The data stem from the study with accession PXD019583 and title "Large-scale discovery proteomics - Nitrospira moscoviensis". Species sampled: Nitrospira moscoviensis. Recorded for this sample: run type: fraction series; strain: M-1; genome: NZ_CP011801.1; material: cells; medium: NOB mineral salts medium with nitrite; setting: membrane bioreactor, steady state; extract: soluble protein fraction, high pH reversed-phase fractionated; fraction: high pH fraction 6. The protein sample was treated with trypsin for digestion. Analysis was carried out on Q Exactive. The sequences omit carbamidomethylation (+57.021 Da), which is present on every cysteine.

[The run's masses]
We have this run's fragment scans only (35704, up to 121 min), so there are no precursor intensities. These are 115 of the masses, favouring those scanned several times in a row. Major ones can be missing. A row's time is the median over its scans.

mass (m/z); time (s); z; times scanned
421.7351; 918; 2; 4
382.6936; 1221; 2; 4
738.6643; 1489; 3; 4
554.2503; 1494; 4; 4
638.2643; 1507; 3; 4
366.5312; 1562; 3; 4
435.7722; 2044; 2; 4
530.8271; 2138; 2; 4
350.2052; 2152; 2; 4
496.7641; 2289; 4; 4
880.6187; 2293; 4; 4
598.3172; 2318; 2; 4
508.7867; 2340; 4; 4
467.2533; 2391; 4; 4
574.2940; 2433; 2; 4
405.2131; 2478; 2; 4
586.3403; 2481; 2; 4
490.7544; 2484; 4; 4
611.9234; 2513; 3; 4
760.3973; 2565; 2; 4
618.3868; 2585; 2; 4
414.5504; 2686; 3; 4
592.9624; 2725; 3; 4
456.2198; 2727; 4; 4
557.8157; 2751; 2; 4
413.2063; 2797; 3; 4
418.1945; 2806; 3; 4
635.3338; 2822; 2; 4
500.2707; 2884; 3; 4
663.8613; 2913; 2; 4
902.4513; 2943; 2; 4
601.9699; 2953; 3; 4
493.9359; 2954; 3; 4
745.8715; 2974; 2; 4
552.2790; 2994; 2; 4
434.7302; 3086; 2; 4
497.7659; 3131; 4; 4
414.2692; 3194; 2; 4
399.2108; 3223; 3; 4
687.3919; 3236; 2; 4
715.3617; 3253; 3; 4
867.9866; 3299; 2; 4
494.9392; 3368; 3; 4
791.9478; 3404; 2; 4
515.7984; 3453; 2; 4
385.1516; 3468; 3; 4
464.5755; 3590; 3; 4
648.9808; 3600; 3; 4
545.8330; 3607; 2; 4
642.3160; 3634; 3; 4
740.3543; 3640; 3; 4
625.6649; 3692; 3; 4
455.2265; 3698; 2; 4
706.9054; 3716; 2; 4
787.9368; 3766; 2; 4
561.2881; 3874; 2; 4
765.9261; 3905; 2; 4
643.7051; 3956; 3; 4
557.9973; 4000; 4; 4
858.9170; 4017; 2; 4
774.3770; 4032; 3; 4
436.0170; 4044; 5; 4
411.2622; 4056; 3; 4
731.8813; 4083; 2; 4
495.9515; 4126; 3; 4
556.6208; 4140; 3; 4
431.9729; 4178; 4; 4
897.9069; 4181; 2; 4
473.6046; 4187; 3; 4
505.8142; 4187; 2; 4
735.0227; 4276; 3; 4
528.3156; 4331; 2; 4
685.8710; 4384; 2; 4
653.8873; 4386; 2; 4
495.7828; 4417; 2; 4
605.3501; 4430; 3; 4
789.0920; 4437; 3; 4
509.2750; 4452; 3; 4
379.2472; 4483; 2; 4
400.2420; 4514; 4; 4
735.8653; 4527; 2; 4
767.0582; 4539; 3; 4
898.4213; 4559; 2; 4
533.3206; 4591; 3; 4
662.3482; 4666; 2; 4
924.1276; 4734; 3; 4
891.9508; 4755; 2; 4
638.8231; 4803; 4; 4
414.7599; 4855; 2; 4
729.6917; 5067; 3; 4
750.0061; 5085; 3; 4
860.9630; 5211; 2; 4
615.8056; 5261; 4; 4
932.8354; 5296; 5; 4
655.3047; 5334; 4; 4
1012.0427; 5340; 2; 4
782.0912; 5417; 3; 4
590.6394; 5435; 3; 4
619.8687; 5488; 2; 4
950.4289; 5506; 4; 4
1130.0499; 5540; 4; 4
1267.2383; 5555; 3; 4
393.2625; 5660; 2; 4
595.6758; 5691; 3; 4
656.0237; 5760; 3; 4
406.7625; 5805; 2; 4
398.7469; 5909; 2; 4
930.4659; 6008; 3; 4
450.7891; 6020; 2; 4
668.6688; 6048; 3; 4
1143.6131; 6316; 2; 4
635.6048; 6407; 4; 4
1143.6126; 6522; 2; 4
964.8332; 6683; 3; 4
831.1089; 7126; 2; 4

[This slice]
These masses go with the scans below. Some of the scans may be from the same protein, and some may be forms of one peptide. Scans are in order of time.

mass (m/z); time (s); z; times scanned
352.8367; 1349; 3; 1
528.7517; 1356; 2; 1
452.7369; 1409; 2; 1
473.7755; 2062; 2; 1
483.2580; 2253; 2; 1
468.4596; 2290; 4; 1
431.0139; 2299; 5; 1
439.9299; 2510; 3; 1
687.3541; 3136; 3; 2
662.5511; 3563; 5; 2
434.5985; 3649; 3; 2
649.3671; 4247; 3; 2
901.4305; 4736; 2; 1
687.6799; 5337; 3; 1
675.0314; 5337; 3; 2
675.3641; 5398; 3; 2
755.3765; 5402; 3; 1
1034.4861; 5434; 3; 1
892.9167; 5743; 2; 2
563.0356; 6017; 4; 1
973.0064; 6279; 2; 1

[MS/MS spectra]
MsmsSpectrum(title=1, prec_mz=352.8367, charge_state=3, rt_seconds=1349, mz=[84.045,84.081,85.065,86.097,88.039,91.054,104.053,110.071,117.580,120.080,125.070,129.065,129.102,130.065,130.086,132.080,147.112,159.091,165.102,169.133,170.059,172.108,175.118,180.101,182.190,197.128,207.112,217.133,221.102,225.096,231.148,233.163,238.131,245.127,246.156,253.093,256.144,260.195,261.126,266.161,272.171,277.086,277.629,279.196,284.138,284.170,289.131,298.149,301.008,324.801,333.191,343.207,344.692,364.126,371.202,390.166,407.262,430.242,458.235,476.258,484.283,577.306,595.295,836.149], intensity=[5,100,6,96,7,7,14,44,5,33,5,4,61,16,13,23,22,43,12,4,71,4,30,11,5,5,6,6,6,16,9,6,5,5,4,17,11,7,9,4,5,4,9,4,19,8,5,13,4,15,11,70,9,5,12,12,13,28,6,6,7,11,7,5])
What it could be:
* WFQHDPAR [0.99]
Source protein: Uroporphyrin-III C-methyltransferase (NITMOv2_2023, A0A0K2GBW9)
Assignments:
84.045  Q-NH3 immonium
88.039  D immonium
110.071  H immonium
120.080  F immonium
159.091  W immonium
172.108  y3(2+)
175.118  y1
246.156  y2
298.149  y5(2+)
343.207  y3
458.235  y4
595.295  y5

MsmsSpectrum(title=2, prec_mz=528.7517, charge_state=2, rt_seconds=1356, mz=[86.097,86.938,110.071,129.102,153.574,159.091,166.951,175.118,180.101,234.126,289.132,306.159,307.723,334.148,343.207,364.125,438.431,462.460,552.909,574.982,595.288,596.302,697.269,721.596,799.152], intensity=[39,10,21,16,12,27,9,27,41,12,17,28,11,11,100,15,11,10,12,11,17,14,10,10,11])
Same neutral mass as scan 1, in a different charge state and at about the same time. The peaks in common include that scan's y1, y3 and y5.
What it could be:
* WFQHDPAR [0.95]
Source protein: Uroporphyrin-III C-methyltransferase (NITMOv2_2023, A0A0K2GBW9)
Assignments:
110.071  H immonium
159.091  W immonium
175.118  y1
306.159  a2
334.148  b2
343.207  y3
595.288  y5
697.269  b5-NH3

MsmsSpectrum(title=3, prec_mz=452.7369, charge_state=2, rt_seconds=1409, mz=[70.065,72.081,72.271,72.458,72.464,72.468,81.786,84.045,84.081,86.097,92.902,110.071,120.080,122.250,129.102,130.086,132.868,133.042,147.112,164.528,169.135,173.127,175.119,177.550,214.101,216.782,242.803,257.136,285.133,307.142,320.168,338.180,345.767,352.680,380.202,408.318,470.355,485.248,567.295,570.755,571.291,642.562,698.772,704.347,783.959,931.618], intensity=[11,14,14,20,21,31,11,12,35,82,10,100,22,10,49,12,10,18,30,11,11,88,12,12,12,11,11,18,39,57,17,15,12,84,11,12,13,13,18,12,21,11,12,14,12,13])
What it could be:
* SLHFICK [0.99]
Source protein: Phosphoribosylformylglycinamidine synthase subunit PurQ (purQ, A0A0K2G9V6)
Assignments:
84.081  K-NH3 immonium
86.097  L/I immonium
110.071  H immonium
120.080  F immonium
129.102  y1-H2O
130.086  y1-NH3
133.042  C(cam) immonium
147.112  y1
173.127  a2
257.136  internal-HF-CO
285.133  internal-HF
307.142  y2
320.168  b3-H2O
338.180  b3
352.680  y5(2+)
485.248  b4
567.295  y4
704.347  y5

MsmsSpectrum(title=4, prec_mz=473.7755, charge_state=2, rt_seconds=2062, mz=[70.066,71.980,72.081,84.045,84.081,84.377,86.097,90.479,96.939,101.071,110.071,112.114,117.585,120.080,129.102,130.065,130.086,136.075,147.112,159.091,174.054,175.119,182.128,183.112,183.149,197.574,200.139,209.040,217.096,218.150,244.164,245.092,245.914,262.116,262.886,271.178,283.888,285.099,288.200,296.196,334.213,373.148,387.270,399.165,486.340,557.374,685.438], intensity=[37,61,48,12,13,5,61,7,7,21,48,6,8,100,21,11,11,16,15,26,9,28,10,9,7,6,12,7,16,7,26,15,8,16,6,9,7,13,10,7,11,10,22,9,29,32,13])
What it could be:
* FNQAVVLR [0.99]
Source protein: Uroporphyrin-III C-methyltransferase (NITMOv2_2023, A0A0K2GBW9)
Assignments:
72.081  V immonium
84.045  Q-NH3 immonium
86.097  L/I immonium
101.071  Q immonium
120.080  F immonium
175.119  y1
245.092  b2-NH3
262.116  b2
271.178  y2-NH3
288.200  y2
373.148  b3-NH3
387.270  y3
486.340  y4
557.374  y5
685.438  y6

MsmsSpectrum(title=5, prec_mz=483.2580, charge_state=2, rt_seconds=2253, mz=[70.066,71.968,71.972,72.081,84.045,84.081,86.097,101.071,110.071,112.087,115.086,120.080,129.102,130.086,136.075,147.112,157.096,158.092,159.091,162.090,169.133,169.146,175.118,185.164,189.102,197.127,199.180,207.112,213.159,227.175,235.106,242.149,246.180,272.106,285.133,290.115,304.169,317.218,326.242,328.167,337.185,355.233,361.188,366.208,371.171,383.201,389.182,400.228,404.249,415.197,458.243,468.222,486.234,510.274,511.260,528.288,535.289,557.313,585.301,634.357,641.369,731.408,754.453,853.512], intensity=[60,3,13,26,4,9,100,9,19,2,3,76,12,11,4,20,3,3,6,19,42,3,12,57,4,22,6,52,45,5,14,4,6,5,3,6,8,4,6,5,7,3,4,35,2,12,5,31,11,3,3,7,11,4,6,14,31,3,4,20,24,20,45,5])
What it could be:
* FSPVMSAVK [0.99]
Source protein: Phosphoribosylformylglycinamidine synthase subunit PurQ (purQ, A0A0K2G9V6)
Assignments:
70.066  P immonium
72.081  V immonium
84.081  K-NH3 immonium
120.080  F immonium
129.102  y1-H2O
130.086  y1-NH3
147.112  y1
207.112  a2
235.106  b2
246.180  y2
272.106  internal-MSA-H2O
290.115  internal-MSA
317.218  y3
328.167  internal-PVM
366.208  y7(2+)
389.182  internal-VMSA
404.249  y4
415.197  internal-SPVM
486.234  internal-PVMSA
535.289  y5
585.301  internal-PVMSAV
634.357  y6
731.408  y7
Probably mixed in: IVILQPGAR, 2+, precursor 483.81. Ions: y1 175.118, b2 213.159, b3 326.242, y4 400.228, y5 528.288, y6 641.369, y7 754.453

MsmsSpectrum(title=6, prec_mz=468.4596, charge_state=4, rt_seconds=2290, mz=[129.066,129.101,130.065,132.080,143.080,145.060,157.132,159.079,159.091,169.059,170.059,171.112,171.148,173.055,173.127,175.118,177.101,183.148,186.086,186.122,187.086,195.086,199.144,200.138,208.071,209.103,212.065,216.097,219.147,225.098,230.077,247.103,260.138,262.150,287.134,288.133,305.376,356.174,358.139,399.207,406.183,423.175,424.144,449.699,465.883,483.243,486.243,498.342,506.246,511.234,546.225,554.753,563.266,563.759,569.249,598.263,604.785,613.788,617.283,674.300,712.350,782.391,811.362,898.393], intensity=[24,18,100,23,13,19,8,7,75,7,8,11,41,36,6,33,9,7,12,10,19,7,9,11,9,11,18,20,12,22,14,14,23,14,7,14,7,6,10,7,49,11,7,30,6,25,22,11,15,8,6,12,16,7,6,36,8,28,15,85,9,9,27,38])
What it could be:
* DGGQTWTNLSHGMSHSR [0.99]
Source protein: Sortilin N-terminal domain-containing protein (NITMOv2_0612, A0A0K2G7W5)
Assignments:
145.060  a2
159.091  W immonium
173.055  b2
175.118  y1
186.086  internal-GQ
195.086  internal-HG
212.065  b3-H2O
216.097  internal-TN
225.098  internal-SH
230.077  b3
260.138  internal-TW-CO
262.150  y2
287.134  internal-GQT
288.133  internal-TW
358.139  b4
399.207  y3
406.183  y7(2+)
449.699  y8(2+)
486.243  y4
506.246  y9(2+)
554.753  y10-NH3(2+)
563.266  y10(2+)
604.785  y11-H2O(2+)
613.788  y11(2+)
617.283  y5
674.300  y6
811.362  y7
898.393  y8

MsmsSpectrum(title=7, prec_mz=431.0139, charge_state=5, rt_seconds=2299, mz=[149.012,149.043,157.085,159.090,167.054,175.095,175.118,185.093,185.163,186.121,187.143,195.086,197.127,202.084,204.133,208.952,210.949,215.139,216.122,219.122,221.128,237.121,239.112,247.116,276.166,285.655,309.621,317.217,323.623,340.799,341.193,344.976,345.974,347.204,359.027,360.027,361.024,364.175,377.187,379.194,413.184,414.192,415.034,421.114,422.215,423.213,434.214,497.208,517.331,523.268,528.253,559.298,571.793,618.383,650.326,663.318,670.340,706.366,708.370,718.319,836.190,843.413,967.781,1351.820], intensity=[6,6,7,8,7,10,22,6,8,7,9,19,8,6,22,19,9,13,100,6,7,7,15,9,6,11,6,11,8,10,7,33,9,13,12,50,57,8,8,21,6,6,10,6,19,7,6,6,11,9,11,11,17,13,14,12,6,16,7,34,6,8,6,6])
What it could be: no confident match

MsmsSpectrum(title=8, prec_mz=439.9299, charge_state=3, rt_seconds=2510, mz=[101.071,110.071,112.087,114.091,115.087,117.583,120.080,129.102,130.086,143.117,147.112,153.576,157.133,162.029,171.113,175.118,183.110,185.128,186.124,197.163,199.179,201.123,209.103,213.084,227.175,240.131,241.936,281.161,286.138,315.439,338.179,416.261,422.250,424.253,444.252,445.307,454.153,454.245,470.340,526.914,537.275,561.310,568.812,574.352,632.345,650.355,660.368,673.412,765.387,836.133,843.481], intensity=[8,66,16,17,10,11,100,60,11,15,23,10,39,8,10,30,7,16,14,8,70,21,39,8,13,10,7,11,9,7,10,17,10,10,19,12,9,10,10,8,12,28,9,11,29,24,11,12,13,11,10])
What it could be:
* LILASM[+15.9949]VEGIKK [0.99]
Source protein: Phosphoribosylformylglycinamidine synthase subunit PurQ (purQ, A0A0K2G9V6)
Assignments:
129.102  y1-H2O
130.086  y1-NH3
147.112  y1
199.179  a2
227.175  b2
422.250  y8-CH4SO(2+)
445.307  y4
454.245  y8(2+)
574.352  y5
673.412  y6
843.481  y8-CH4SO

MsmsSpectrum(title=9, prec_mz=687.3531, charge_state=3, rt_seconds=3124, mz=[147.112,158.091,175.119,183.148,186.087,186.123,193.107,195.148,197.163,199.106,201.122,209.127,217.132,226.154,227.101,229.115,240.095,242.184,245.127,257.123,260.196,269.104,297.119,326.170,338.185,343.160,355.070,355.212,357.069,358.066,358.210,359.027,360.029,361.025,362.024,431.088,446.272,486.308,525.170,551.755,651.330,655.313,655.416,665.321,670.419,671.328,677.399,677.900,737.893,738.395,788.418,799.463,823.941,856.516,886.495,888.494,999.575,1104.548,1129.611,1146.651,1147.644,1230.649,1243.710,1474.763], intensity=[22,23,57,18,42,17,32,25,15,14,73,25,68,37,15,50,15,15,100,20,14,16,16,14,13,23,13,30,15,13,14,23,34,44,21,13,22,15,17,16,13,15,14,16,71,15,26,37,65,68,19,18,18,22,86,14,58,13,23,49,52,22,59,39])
What it could be:
* VENAATPFTSACRPGQILK [0.99]
Source protein: Phosphoribosylformylglycinamidine synthase subunit PurQ (purQ, A0A0K2G9V6)
Assignments:
147.112  y1
201.122  a2
229.115  b2
242.184  y2-H2O
257.123  internal-NAA
260.196  y2
343.160  b3
655.416  y6
665.321  b7-H2O
737.893  y13(2+)
738.395  y13(2+) M+1
788.418  y14(2+)
823.941  y15(2+)
1129.611  y10
1230.649  y11
1474.763  y13
Probably mixed in: KPFISEPTALIR, 2+, precursor 686.40. Ions: y1 175.119, b2 226.154, b4 486.308, y6 670.419, y7 799.463, y8 886.495, y9 999.575, y10 1146.651

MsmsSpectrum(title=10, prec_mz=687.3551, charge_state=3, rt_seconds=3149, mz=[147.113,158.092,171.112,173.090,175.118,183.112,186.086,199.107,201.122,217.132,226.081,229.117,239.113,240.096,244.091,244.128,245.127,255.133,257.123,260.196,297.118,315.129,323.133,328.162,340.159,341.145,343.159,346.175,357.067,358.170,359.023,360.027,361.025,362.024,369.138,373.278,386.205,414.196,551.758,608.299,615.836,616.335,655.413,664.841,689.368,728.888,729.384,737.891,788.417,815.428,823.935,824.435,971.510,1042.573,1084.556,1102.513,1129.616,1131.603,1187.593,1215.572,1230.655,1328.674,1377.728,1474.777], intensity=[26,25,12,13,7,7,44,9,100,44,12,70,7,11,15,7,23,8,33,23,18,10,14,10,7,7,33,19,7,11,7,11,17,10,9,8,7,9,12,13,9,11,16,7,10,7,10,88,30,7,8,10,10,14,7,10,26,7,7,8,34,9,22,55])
The same precursor as scan 9 and at about the same time. Shared peaks include scan 9's y2, y6, y10, y11, y13, y13(2+), y14(2+) and y15(2+).
What it could be:
* VENAATPFTSACRPGQILK [0.99]
Source protein: Phosphoribosylformylglycinamidine synthase subunit PurQ (purQ, A0A0K2G9V6)
Assignments:
147.113  y1
158.092  internal-NA-CO
171.112  internal-TP-CO
173.090  internal-AT
186.086  internal-NA
199.107  internal-TP
201.122  a2
217.132  internal-PF-CO
226.081  internal-EN-H2O
229.117  b2
244.091  internal-EN
244.128  internal-AAT
245.127  internal-PF
257.123  internal-NAA
260.196  y2
297.118  internal-ENA-H2O
315.129  internal-ENA
328.162  internal-TPF-H2O
343.159  b3
346.175  internal-TPF
358.170  internal-NAAT
373.278  y3
386.205  a4
414.196  b4
615.836  y11(2+)
616.335  y11(2+) M+1
655.413  y6
689.368  y12(2+)
728.888  y13-H2O(2+)
729.384  y13-NH3(2+)
737.891  y13(2+)
788.417  y14(2+)
815.428  y15-NH3(2+)
823.935  y15(2+)
824.435  y15(2+) M+1
1042.573  y9
1129.616  y10
1230.655  y11
1377.728  y12
1474.777  y13

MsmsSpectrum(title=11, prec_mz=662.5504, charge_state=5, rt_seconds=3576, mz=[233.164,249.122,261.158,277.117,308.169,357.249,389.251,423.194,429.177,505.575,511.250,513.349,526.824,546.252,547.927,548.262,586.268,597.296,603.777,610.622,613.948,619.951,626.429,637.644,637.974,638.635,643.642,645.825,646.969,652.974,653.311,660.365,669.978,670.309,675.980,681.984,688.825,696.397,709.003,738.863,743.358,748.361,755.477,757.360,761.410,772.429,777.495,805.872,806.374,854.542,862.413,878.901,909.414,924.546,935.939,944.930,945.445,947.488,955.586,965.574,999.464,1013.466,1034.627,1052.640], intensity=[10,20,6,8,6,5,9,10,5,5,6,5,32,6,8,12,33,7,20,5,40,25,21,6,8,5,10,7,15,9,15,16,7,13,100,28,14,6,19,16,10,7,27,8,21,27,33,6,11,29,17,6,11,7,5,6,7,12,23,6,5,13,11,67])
What it could be: unidentified

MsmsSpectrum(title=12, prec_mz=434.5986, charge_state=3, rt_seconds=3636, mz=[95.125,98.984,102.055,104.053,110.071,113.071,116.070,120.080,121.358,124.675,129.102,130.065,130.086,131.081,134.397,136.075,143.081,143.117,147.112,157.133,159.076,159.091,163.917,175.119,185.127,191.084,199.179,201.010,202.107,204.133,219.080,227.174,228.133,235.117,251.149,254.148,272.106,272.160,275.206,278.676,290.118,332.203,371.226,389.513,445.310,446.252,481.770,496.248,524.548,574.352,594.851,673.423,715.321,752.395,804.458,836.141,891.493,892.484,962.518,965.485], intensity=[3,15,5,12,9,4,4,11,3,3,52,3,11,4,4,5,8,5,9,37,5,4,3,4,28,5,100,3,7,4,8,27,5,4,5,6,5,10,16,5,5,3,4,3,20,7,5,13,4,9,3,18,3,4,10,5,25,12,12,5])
Compared with scan 8, this peptide measures about 15.99 Da lighter. Shared peaks include scan 8's b2, y1, y4, y5 and y6. Moved by the same mass, divided by the ion's charge: scan 8's y8(2+) to 446.252.
What it could be:
* LILASMVEGIKK [0.99]
Source protein: Phosphoribosylformylglycinamidine synthase subunit PurQ (purQ, A0A0K2G9V6)
Assignments:
102.055  E immonium
104.053  M immonium
129.102  y1-H2O
130.086  y1-NH3
131.081  internal-AS-CO
147.112  y1
157.133  internal-LA-CO
159.076  internal-AS
185.127  internal-LA
191.084  internal-SM-CO
199.179  a2
219.080  internal-SM
227.174  b2
254.148  internal-LAS-H2O
272.106  internal-ASM-H2O
272.160  internal-LAS
275.206  y2
278.676  y5-H2O(2+)
290.118  internal-ASM
445.310  y4
446.252  y8(2+)
481.770  y9(2+)
574.352  y5
594.851  y11(2+)
673.423  y6
804.458  y7
891.493  y8
962.518  y9

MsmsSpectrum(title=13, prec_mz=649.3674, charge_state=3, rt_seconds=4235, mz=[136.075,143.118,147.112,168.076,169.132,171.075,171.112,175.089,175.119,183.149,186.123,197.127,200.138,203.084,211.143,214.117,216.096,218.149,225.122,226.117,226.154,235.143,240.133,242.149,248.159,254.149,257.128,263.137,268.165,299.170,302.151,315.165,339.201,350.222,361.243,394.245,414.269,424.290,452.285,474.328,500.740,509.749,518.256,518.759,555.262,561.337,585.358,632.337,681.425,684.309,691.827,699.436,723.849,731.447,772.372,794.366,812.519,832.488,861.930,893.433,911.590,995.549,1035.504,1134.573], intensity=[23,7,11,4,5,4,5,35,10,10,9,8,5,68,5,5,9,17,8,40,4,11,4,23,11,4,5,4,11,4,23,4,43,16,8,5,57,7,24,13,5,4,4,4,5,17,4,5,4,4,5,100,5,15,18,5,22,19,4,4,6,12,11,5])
What it could be:
* IQKFDTSTNVLPQLLTK [0.99]
Source protein: Putative NHL repeat protein (NITMOv2_1342, A0A0K2G9Z7)
Assignments:
147.112  y1
225.122  b2-NH3
242.149  b2
248.159  y2
315.165  internal-TNV
339.201  internal-LPQ
350.222  y6(2+)
361.243  y3
452.285  internal-LPQL
474.328  y4
509.749  b9-NH3(2+)
518.256  b9(2+)
518.759  b9(2+) M+1
585.358  y5-NH3
632.337  b5
681.425  y6-H2O
699.436  y6
812.519  y7
911.590  y8
1035.504  b9
1134.573  b10
Probably mixed in: MAVYTGIFPVAK, 2+, precursor 648.85. Ions: b2 203.084, y2 218.149, b3 302.151, y4 414.269, y5 561.337, y8 832.488, y9 995.549

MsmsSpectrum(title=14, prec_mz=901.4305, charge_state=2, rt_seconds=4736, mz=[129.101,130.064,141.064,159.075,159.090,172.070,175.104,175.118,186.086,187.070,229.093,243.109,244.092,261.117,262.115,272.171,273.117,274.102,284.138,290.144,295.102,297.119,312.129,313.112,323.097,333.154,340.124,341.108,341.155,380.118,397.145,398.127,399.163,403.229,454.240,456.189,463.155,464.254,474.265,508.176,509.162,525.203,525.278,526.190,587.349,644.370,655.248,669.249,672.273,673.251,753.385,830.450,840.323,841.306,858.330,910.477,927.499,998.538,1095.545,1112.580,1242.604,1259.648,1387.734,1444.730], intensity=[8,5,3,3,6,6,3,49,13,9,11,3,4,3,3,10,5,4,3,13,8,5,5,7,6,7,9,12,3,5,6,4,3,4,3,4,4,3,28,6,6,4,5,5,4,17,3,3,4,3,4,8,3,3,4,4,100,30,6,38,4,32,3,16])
What it could be:
* GNGEGQFNAPWGIAIDR [0.99]
Source protein: Putative NHL repeat protein (NITMOv2_1342, A0A0K2G9Z7)
Assignments:
159.075  internal-GE-CO
159.090  W immonium
172.070  b2
175.118  y1
186.086  internal-GQ
187.070  internal-GE
229.093  b3
244.092  internal-GEG
262.115  internal-FN
273.117  y2-NH3
284.138  internal-PW
290.144  y2
333.154  internal-GQF
340.124  b4-H2O
341.108  b4-NH3
397.145  b5-H2O
398.127  b5-NH3
403.229  y3
454.240  internal-PWGI
464.254  y8(2+)
474.265  y4
525.203  b6-H2O
525.278  internal-PWGIA
526.190  b6-NH3
587.349  y5
644.370  y6
672.273  b7-H2O
673.251  b7-NH3
830.450  y7
858.330  b9-NH3
910.477  y8-NH3
927.499  y8
998.538  y9
1095.545  y10-NH3
1112.580  y10
1259.648  y11
1444.730  y13

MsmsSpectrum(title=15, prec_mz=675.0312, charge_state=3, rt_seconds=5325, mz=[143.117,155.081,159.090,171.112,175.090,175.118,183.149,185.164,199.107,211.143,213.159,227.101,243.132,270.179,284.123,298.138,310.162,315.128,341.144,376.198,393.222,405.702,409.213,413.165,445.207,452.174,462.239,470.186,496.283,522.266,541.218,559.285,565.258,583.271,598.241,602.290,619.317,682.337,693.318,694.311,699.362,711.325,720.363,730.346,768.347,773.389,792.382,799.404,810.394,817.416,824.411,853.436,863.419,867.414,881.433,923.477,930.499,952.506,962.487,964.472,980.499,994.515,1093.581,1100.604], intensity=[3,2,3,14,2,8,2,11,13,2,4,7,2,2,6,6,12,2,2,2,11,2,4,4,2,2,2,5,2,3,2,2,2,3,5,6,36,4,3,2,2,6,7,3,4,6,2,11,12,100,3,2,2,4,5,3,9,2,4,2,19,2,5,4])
What it could be:
* VIGPEGEQLGILPTPEAFR [0.99]
Source protein: Translation initiation factor IF-3 (infC, A0A0K2G714)
Assignments:
143.117  internal-IG-CO
155.081  internal-GP
171.112  internal-IG
175.118  y1
183.149  internal-LP-CO
185.164  a2
199.107  internal-PT
211.143  internal-LP
213.159  b2
227.101  internal-PE
270.179  b3
284.123  internal-GPE
298.138  internal-PEA
310.162  y5(2+)
315.128  internal-GEQ
341.144  internal-GPEG
376.198  y3-NH3
393.222  y3
409.213  y7(2+)
413.165  internal-PEGE
445.207  internal-PEAF
522.266  y4
541.218  internal-PEGEQ
602.290  y5-NH3
619.317  y5
682.337  b7
720.363  y6
792.382  b8-H2O
799.404  y7-H2O
810.394  b8
817.416  y7
923.477  b9
930.499  y8
952.506  a10
962.487  b10-H2O
980.499  b10
1093.581  b11
1100.604  y10

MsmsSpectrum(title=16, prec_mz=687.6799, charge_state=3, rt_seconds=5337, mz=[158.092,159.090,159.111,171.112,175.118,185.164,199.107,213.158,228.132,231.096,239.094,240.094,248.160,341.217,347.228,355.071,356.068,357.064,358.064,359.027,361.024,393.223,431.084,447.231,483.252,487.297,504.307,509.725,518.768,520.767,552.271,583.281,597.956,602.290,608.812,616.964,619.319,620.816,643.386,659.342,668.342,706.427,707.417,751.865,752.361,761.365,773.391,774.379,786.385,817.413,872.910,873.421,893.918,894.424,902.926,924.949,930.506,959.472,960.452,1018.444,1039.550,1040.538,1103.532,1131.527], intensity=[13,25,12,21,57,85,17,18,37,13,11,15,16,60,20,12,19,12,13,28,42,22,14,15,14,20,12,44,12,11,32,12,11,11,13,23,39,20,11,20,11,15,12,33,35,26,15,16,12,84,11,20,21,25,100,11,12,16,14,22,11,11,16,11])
What it could be:
* VIGPEGEQLGILPTPEAFR with a calcium ion in place of two protons (+37.947 Da) (unlocalised) [0.40]
* other [0.60]
Source protein: Translation initiation factor IF-3 (infC, A0A0K2G714), if the peptide is right
Assignments:
158.092  y1-NH3
175.118  y1
185.164  a2
213.158  b2
393.223  y3
597.956  y16(3+)
602.290  y5-NH3
616.964  y17(3+)
619.319  y5
817.413  y7
924.949  y17(2+)
930.506  y8
1018.444  b10
1103.532  a11
1131.527  b11

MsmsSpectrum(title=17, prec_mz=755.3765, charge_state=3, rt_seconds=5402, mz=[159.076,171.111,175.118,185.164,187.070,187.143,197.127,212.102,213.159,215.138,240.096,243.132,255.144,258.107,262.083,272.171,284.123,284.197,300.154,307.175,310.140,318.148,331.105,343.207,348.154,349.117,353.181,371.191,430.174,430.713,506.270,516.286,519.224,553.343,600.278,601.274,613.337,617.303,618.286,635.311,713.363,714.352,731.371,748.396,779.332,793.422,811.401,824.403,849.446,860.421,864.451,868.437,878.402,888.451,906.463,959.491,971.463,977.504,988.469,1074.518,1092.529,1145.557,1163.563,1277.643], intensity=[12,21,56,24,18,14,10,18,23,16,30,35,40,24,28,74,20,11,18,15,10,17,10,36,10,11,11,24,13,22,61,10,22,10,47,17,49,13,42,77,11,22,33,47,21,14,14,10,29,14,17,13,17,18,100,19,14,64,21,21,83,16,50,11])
What it could be:
* AVM[+15.9949]NSVIEQLADAGTIEYAPR [0.99]
Source protein: Translation initiation factor IF-3 (infC, A0A0K2G714)
Assignments:
159.076  internal-GT
171.111  b2
175.118  y1
185.164  internal-VI-CO
187.070  internal-AD
187.143  internal-TI-CO
197.127  internal-TI-H2O
213.159  internal-VI
215.138  internal-TI
240.096  internal-EQ-H2O
243.132  internal-IE
255.144  y2-NH3
258.107  internal-EQ
262.083  internal-M[+15.9949]N
272.171  y2
300.154  internal-LAD
318.148  b3
331.105  internal-M[+15.9949]NS-H2O
343.207  y3
349.117  internal-M[+15.9949]NS
353.181  internal-IEQ-H2O
371.191  internal-IEQ
506.270  y4
519.224  b5
600.278  b6-H2O
617.303  y5-H2O
618.286  b6
635.311  y5
713.363  b7-H2O
714.352  b7-NH3
731.371  b7
748.396  y6
849.446  y7
860.421  b8
864.451  y16-H2O(2+)
888.451  y8-H2O
906.463  y8
959.491  y9-H2O
977.504  y9
988.469  b9
1074.518  y10-H2O
1092.529  y10
1145.557  y11-H2O
1163.563  y11

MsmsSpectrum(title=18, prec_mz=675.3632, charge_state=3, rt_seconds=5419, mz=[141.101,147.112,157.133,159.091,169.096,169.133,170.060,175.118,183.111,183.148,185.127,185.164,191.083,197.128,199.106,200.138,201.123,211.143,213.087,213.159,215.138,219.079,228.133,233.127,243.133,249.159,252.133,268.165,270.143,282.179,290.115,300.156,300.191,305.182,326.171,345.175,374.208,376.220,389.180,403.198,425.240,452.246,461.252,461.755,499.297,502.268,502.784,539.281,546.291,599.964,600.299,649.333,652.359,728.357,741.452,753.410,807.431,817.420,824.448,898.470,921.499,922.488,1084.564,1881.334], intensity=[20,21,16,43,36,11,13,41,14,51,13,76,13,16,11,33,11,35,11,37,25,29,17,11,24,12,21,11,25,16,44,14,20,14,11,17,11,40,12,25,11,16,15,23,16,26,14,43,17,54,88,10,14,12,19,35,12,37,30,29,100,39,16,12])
What it could be:
* VISMAIDPIYPATIYAGTK [0.99]
Source protein: Sortilin N-terminal domain-containing protein (NITMOv2_0612, A0A0K2G7W5)
Assignments:
147.112  y1
185.164  a2
213.159  b2
270.143  y5(2+)
282.179  b3-H2O
290.115  internal-SMA
300.156  internal-AID
300.191  b3
305.182  y3
326.171  internal-IDP
374.208  internal-PIY
376.220  y4
403.198  internal-ISMA
452.246  y9-H2O(2+)
461.252  y9(2+)
502.268  b5
539.281  y5
546.291  internal-PATIY
652.359  y6
753.410  y7
807.431  y8-NH3
824.448  y8
921.499  y9
1084.564  y10

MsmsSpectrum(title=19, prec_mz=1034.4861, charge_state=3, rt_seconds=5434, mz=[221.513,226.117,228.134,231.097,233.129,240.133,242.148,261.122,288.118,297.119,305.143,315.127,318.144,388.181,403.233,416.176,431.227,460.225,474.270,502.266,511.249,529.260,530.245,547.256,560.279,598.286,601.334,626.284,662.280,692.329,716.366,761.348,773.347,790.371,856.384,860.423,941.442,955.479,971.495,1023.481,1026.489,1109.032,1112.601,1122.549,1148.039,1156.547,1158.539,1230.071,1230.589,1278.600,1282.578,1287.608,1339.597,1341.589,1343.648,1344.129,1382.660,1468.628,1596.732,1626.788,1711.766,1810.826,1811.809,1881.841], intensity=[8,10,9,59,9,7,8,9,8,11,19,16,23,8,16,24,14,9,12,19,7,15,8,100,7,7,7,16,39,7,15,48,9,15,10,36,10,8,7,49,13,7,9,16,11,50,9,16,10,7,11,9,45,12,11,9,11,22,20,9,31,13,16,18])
What it could be:
* TEGQLNFPYGIAVDKEGCVYVVDSGNNR [0.99]
Source protein: Putative NHL repeat protein (NITMOv2_1342, A0A0K2G9Z7)
Assignments:
228.134  internal-LN
231.097  b2
233.129  internal-PY-CO
242.148  internal-QL
261.122  internal-PY
288.118  b3
297.119  internal-EGQ-H2O
315.127  internal-EGQ
318.144  internal-PYG
388.181  a4
416.176  b4
431.227  internal-PYGI
460.225  y4
502.266  internal-PYGIA
511.249  b5-H2O
529.260  b5
547.256  y5
601.334  internal-PYGIAV
626.284  b6-NH3
662.280  y6
761.348  y7
773.347  b7-NH3
790.371  b7
856.384  y15(2+)
860.423  y8
941.442  y17(2+)
1023.481  y9
1026.489  y19(2+)
1122.549  y10
1148.039  y21-NH3(2+)
1156.547  y21(2+)
1230.071  y22(2+)
1278.600  y23-NH3(2+)
1282.578  y11
1339.597  y12
1343.648  y24(2+)
1468.628  y13
1596.732  y14
1711.766  y15
1810.826  y16

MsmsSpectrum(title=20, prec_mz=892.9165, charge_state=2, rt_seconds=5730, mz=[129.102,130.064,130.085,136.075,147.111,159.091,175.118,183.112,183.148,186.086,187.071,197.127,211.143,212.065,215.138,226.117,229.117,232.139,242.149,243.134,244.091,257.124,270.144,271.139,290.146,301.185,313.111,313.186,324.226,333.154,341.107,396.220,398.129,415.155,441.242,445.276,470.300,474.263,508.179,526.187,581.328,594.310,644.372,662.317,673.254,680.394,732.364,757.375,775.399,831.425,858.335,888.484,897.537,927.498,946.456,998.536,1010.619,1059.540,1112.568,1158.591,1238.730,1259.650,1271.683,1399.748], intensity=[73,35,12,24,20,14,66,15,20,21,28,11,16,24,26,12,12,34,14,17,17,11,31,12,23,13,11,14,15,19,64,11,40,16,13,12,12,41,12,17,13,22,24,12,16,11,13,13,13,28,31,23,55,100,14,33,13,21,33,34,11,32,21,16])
Relative to scan 14, the neutral mass is about 17.03 Da lighter. Recurring here: that scan's y1, y2, y4, y6, y8, y9, y10 and y11. Moved by the same mass: that scan's b3 to 212.065.
What it could be:
* GN[-17.0265]GEGQFNAPWGIAIDR [0.70]
* other [0.30]
Source protein: Putative NHL repeat protein (NITMOv2_1342, A0A0K2G9Z7), if the peptide is right
Assignments:
159.091  W immonium
175.118  y1
212.065  b3
242.149  internal-GIA
244.091  internal-GEG
290.146  y2
313.111  a4
333.154  internal-GQF
341.107  b4
398.129  b5
474.263  y4
508.179  b6-H2O
526.187  b6
644.372  y6
673.254  b7
858.335  b9
927.498  y8
998.536  y9
1112.568  y10
1259.650  y11

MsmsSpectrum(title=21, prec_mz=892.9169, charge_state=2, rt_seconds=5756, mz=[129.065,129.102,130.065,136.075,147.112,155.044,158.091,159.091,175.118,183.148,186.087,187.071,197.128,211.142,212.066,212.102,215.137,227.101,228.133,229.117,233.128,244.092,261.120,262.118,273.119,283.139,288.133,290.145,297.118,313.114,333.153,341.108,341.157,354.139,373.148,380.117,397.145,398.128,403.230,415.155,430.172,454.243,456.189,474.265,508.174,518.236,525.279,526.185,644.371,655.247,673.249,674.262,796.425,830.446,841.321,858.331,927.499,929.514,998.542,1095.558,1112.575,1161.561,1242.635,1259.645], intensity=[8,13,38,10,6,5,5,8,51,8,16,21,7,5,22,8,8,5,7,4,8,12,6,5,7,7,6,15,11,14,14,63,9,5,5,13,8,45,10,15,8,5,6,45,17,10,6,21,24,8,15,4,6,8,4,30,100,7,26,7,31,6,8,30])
Compared with scan 14, the neutral mass is about 17.03 Da lighter. Shared peaks include that scan's y3, y4, y6, y7, y8, y9, y10 and y11. Moved by the same mass: scan 14's b2 to 155.044, b3 to 212.066.
What it could be:
* GN[-17.0265]GEGQFNAPWGIAIDR [0.70]
* other [0.30]
Source protein: Putative NHL repeat protein (NITMOv2_1342, A0A0K2G9Z7), if the peptide is right
Assignments:
155.044  b2
158.091  y1-NH3
159.091  W immonium
175.118  y1
186.087  internal-GQ
187.071  internal-GE
212.066  b3
229.117  internal-ID
244.092  internal-GEG
262.118  internal-FN
273.119  y2-NH3
283.139  internal-NAP
290.145  y2
313.114  a4
333.153  internal-GQF
341.108  b4
341.157  internal-PWG
380.117  b5-H2O
398.128  b5
403.230  y3
454.243  internal-PWGI
474.265  y4
508.174  b6-H2O
525.279  internal-PWGIA
526.185  b6
644.371  y6
655.247  b7-H2O
673.249  b7
830.446  y7
858.331  b9
927.499  y8
998.542  y9
1095.558  y10-NH3
1112.575  y10
1242.635  y11-NH3
1259.645  y11

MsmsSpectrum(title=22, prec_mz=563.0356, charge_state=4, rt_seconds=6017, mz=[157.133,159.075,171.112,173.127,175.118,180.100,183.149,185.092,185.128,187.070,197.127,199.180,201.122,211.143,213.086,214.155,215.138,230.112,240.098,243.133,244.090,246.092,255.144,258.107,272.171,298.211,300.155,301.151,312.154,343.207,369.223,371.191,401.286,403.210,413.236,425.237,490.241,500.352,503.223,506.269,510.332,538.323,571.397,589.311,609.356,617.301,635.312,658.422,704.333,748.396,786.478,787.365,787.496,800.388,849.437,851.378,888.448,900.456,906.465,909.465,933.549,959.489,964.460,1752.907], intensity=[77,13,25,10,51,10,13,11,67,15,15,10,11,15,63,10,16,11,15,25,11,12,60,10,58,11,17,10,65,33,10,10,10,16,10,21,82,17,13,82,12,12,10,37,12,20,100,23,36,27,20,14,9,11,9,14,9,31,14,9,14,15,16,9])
What it could be:
* AVMNSVIEQLADAGTIEYAPR as its M+1 isotope [0.98]
Source protein: Translation initiation factor IF-3 (infC, A0A0K2G714)
Assignments:
171.112  b2
175.118  y1
230.112  internal-AGT
244.090  internal-DAG
255.144  y2-NH3
258.107  internal-ADA
272.171  y2
300.155  internal-LAD
301.151  internal-NSV
343.207  y3
371.191  internal-IEQ
503.223  b5
506.269  y4
617.301  y5-H2O
635.312  y5
748.396  y6
849.437  y7
888.448  y8-H2O
906.465  y8
959.489  y9-H2O

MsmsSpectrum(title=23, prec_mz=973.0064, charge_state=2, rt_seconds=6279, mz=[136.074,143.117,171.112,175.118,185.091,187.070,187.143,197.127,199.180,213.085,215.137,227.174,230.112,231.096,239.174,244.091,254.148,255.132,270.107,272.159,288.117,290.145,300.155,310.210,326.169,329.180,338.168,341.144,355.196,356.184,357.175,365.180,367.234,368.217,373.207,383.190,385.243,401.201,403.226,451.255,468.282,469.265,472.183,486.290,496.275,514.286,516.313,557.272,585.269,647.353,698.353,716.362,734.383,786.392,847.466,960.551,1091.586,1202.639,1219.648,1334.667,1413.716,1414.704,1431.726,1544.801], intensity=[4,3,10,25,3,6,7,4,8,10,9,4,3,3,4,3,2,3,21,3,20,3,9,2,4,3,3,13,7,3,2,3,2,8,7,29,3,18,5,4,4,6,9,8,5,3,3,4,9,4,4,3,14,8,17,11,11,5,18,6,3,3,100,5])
What it could be:
* IGETLPDQMIISMILDR [0.99]
Source protein: Sortilin N-terminal domain-containing protein (NITMOv2_0612, A0A0K2G7W5)
Assignments:
143.117  a2
171.112  b2
175.118  y1
185.091  internal-PD-CO
187.070  internal-GE
187.143  internal-TL-CO
197.127  internal-TL-H2O
199.180  internal-II-CO
213.085  internal-PD
215.137  internal-TL
227.174  internal-II
231.096  internal-ET
244.091  internal-DQ
270.107  internal-GET-H2O
272.159  a3
288.117  internal-GET
290.145  y2
300.155  b3
326.169  internal-LPD
341.144  internal-PDQ
373.207  a4
383.190  b4-H2O
401.201  b4
403.226  y3
472.183  internal-PDQM
486.290  a5
496.275  b5-H2O
514.286  b5
516.313  y4
585.269  internal-PDQMI
647.353  y5
698.353  internal-PDQMII
716.362  y12(2+)
734.383  y6
847.466  y7
960.551  y8
1091.586  y9
1219.648  y10
1334.667  y11
1413.716  y12-H2O
1414.704  y12-NH3
1431.726  y12
1544.801  y13

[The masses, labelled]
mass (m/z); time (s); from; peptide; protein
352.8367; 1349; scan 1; WFQHDPAR; Uroporphyrin-III C-methyltransferase (A0A0K2GBW9)
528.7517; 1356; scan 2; WFQHDPAR; Uroporphyrin-III C-methyltransferase (A0A0K2GBW9)
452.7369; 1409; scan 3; SLHFICK; purQ
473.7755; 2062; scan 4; FNQAVVLR; Uroporphyrin-III C-methyltransferase (A0A0K2GBW9)
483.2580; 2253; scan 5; FSPVMSAVK; purQ
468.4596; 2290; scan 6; DGGQTWTNLSHGMSHSR; Sortilin N-terminal domain-containing protein (A0A0K2G7W5)
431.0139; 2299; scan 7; unknown; -
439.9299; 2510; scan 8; LILASM[+15.9949]VEGIKK; purQ
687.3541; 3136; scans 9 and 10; VENAATPFTSACRPGQILK; purQ
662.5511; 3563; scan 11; unknown; -
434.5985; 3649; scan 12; LILASMVEGIKK; purQ
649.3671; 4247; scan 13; IQKFDTSTNVLPQLLTK; Putative NHL repeat protein (A0A0K2G9Z7)
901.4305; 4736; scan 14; GNGEGQFNAPWGIAIDR; Putative NHL repeat protein (A0A0K2G9Z7)
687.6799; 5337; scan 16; VIGPEGEQLGILPTPEAFR, carrying a calcium ion in place of two protons (+37.947 Da) at an undetermined site (only a guess); infC, if the peptide is right
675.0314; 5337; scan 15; VIGPEGEQLGILPTPEAFR; infC
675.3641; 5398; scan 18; VISMAIDPIYPATIYAGTK; Sortilin N-terminal domain-containing protein (A0A0K2G7W5)
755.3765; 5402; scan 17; AVM[+15.9949]NSVIEQLADAGTIEYAPR; infC
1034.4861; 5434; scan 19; TEGQLNFPYGIAVDKEGCVYVVDSGNNR; Putative NHL repeat protein (A0A0K2G9Z7)
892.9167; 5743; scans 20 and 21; GN[-17.0265]GEGQFNAPWGIAIDR (uncertain); Putative NHL repeat protein (A0A0K2G9Z7), if the peptide is right
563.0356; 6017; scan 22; AVMNSVIEQLADAGTIEYAPR as its M+1 isotope; infC
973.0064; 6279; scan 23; IGETLPDQMIISMILDR; Sortilin N-terminal domain-containing protein (A0A0K2G7W5)

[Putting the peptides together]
- Scans 1, 2 and 4: 2 peptides of Uroporphyrin-III C-methyltransferase (NITMOv2_2023, A0A0K2GBW9). These scans cover residues 53-60 and 102-109 of its 124 residues.
- Scans 3, 5, 8, 9, 10 and 12: 4 peptides of Phosphoribosylformylglycinamidine synthase subunit PurQ (purQ, A0A0K2G9V6). These scans cover residues 65-73, 107-113, 119-137 and 219-230 of its 239 residues.
- Scans 6, 18 and 23: 3 peptides of Sortilin N-terminal domain-containing protein (NITMOv2_0612, A0A0K2G7W5). These scans cover residues 49-84 and 244-260 of its 338 residues.
- Scans 13, 14 and 19: 3 peptides of Putative NHL repeat protein (NITMOv2_1342, A0A0K2G9Z7). These scans cover residues 406-433, 770-786 and 849-865 of its 989 residues. Scans 20 and 21 may belong here too.
- Scans 15, 17 and 22: 2 peptides of Translation initiation factor IF-3 (infC, A0A0K2G714). These scans cover residues 12-30 and 129-149 of its 163 residues. Scan 16 may belong here too.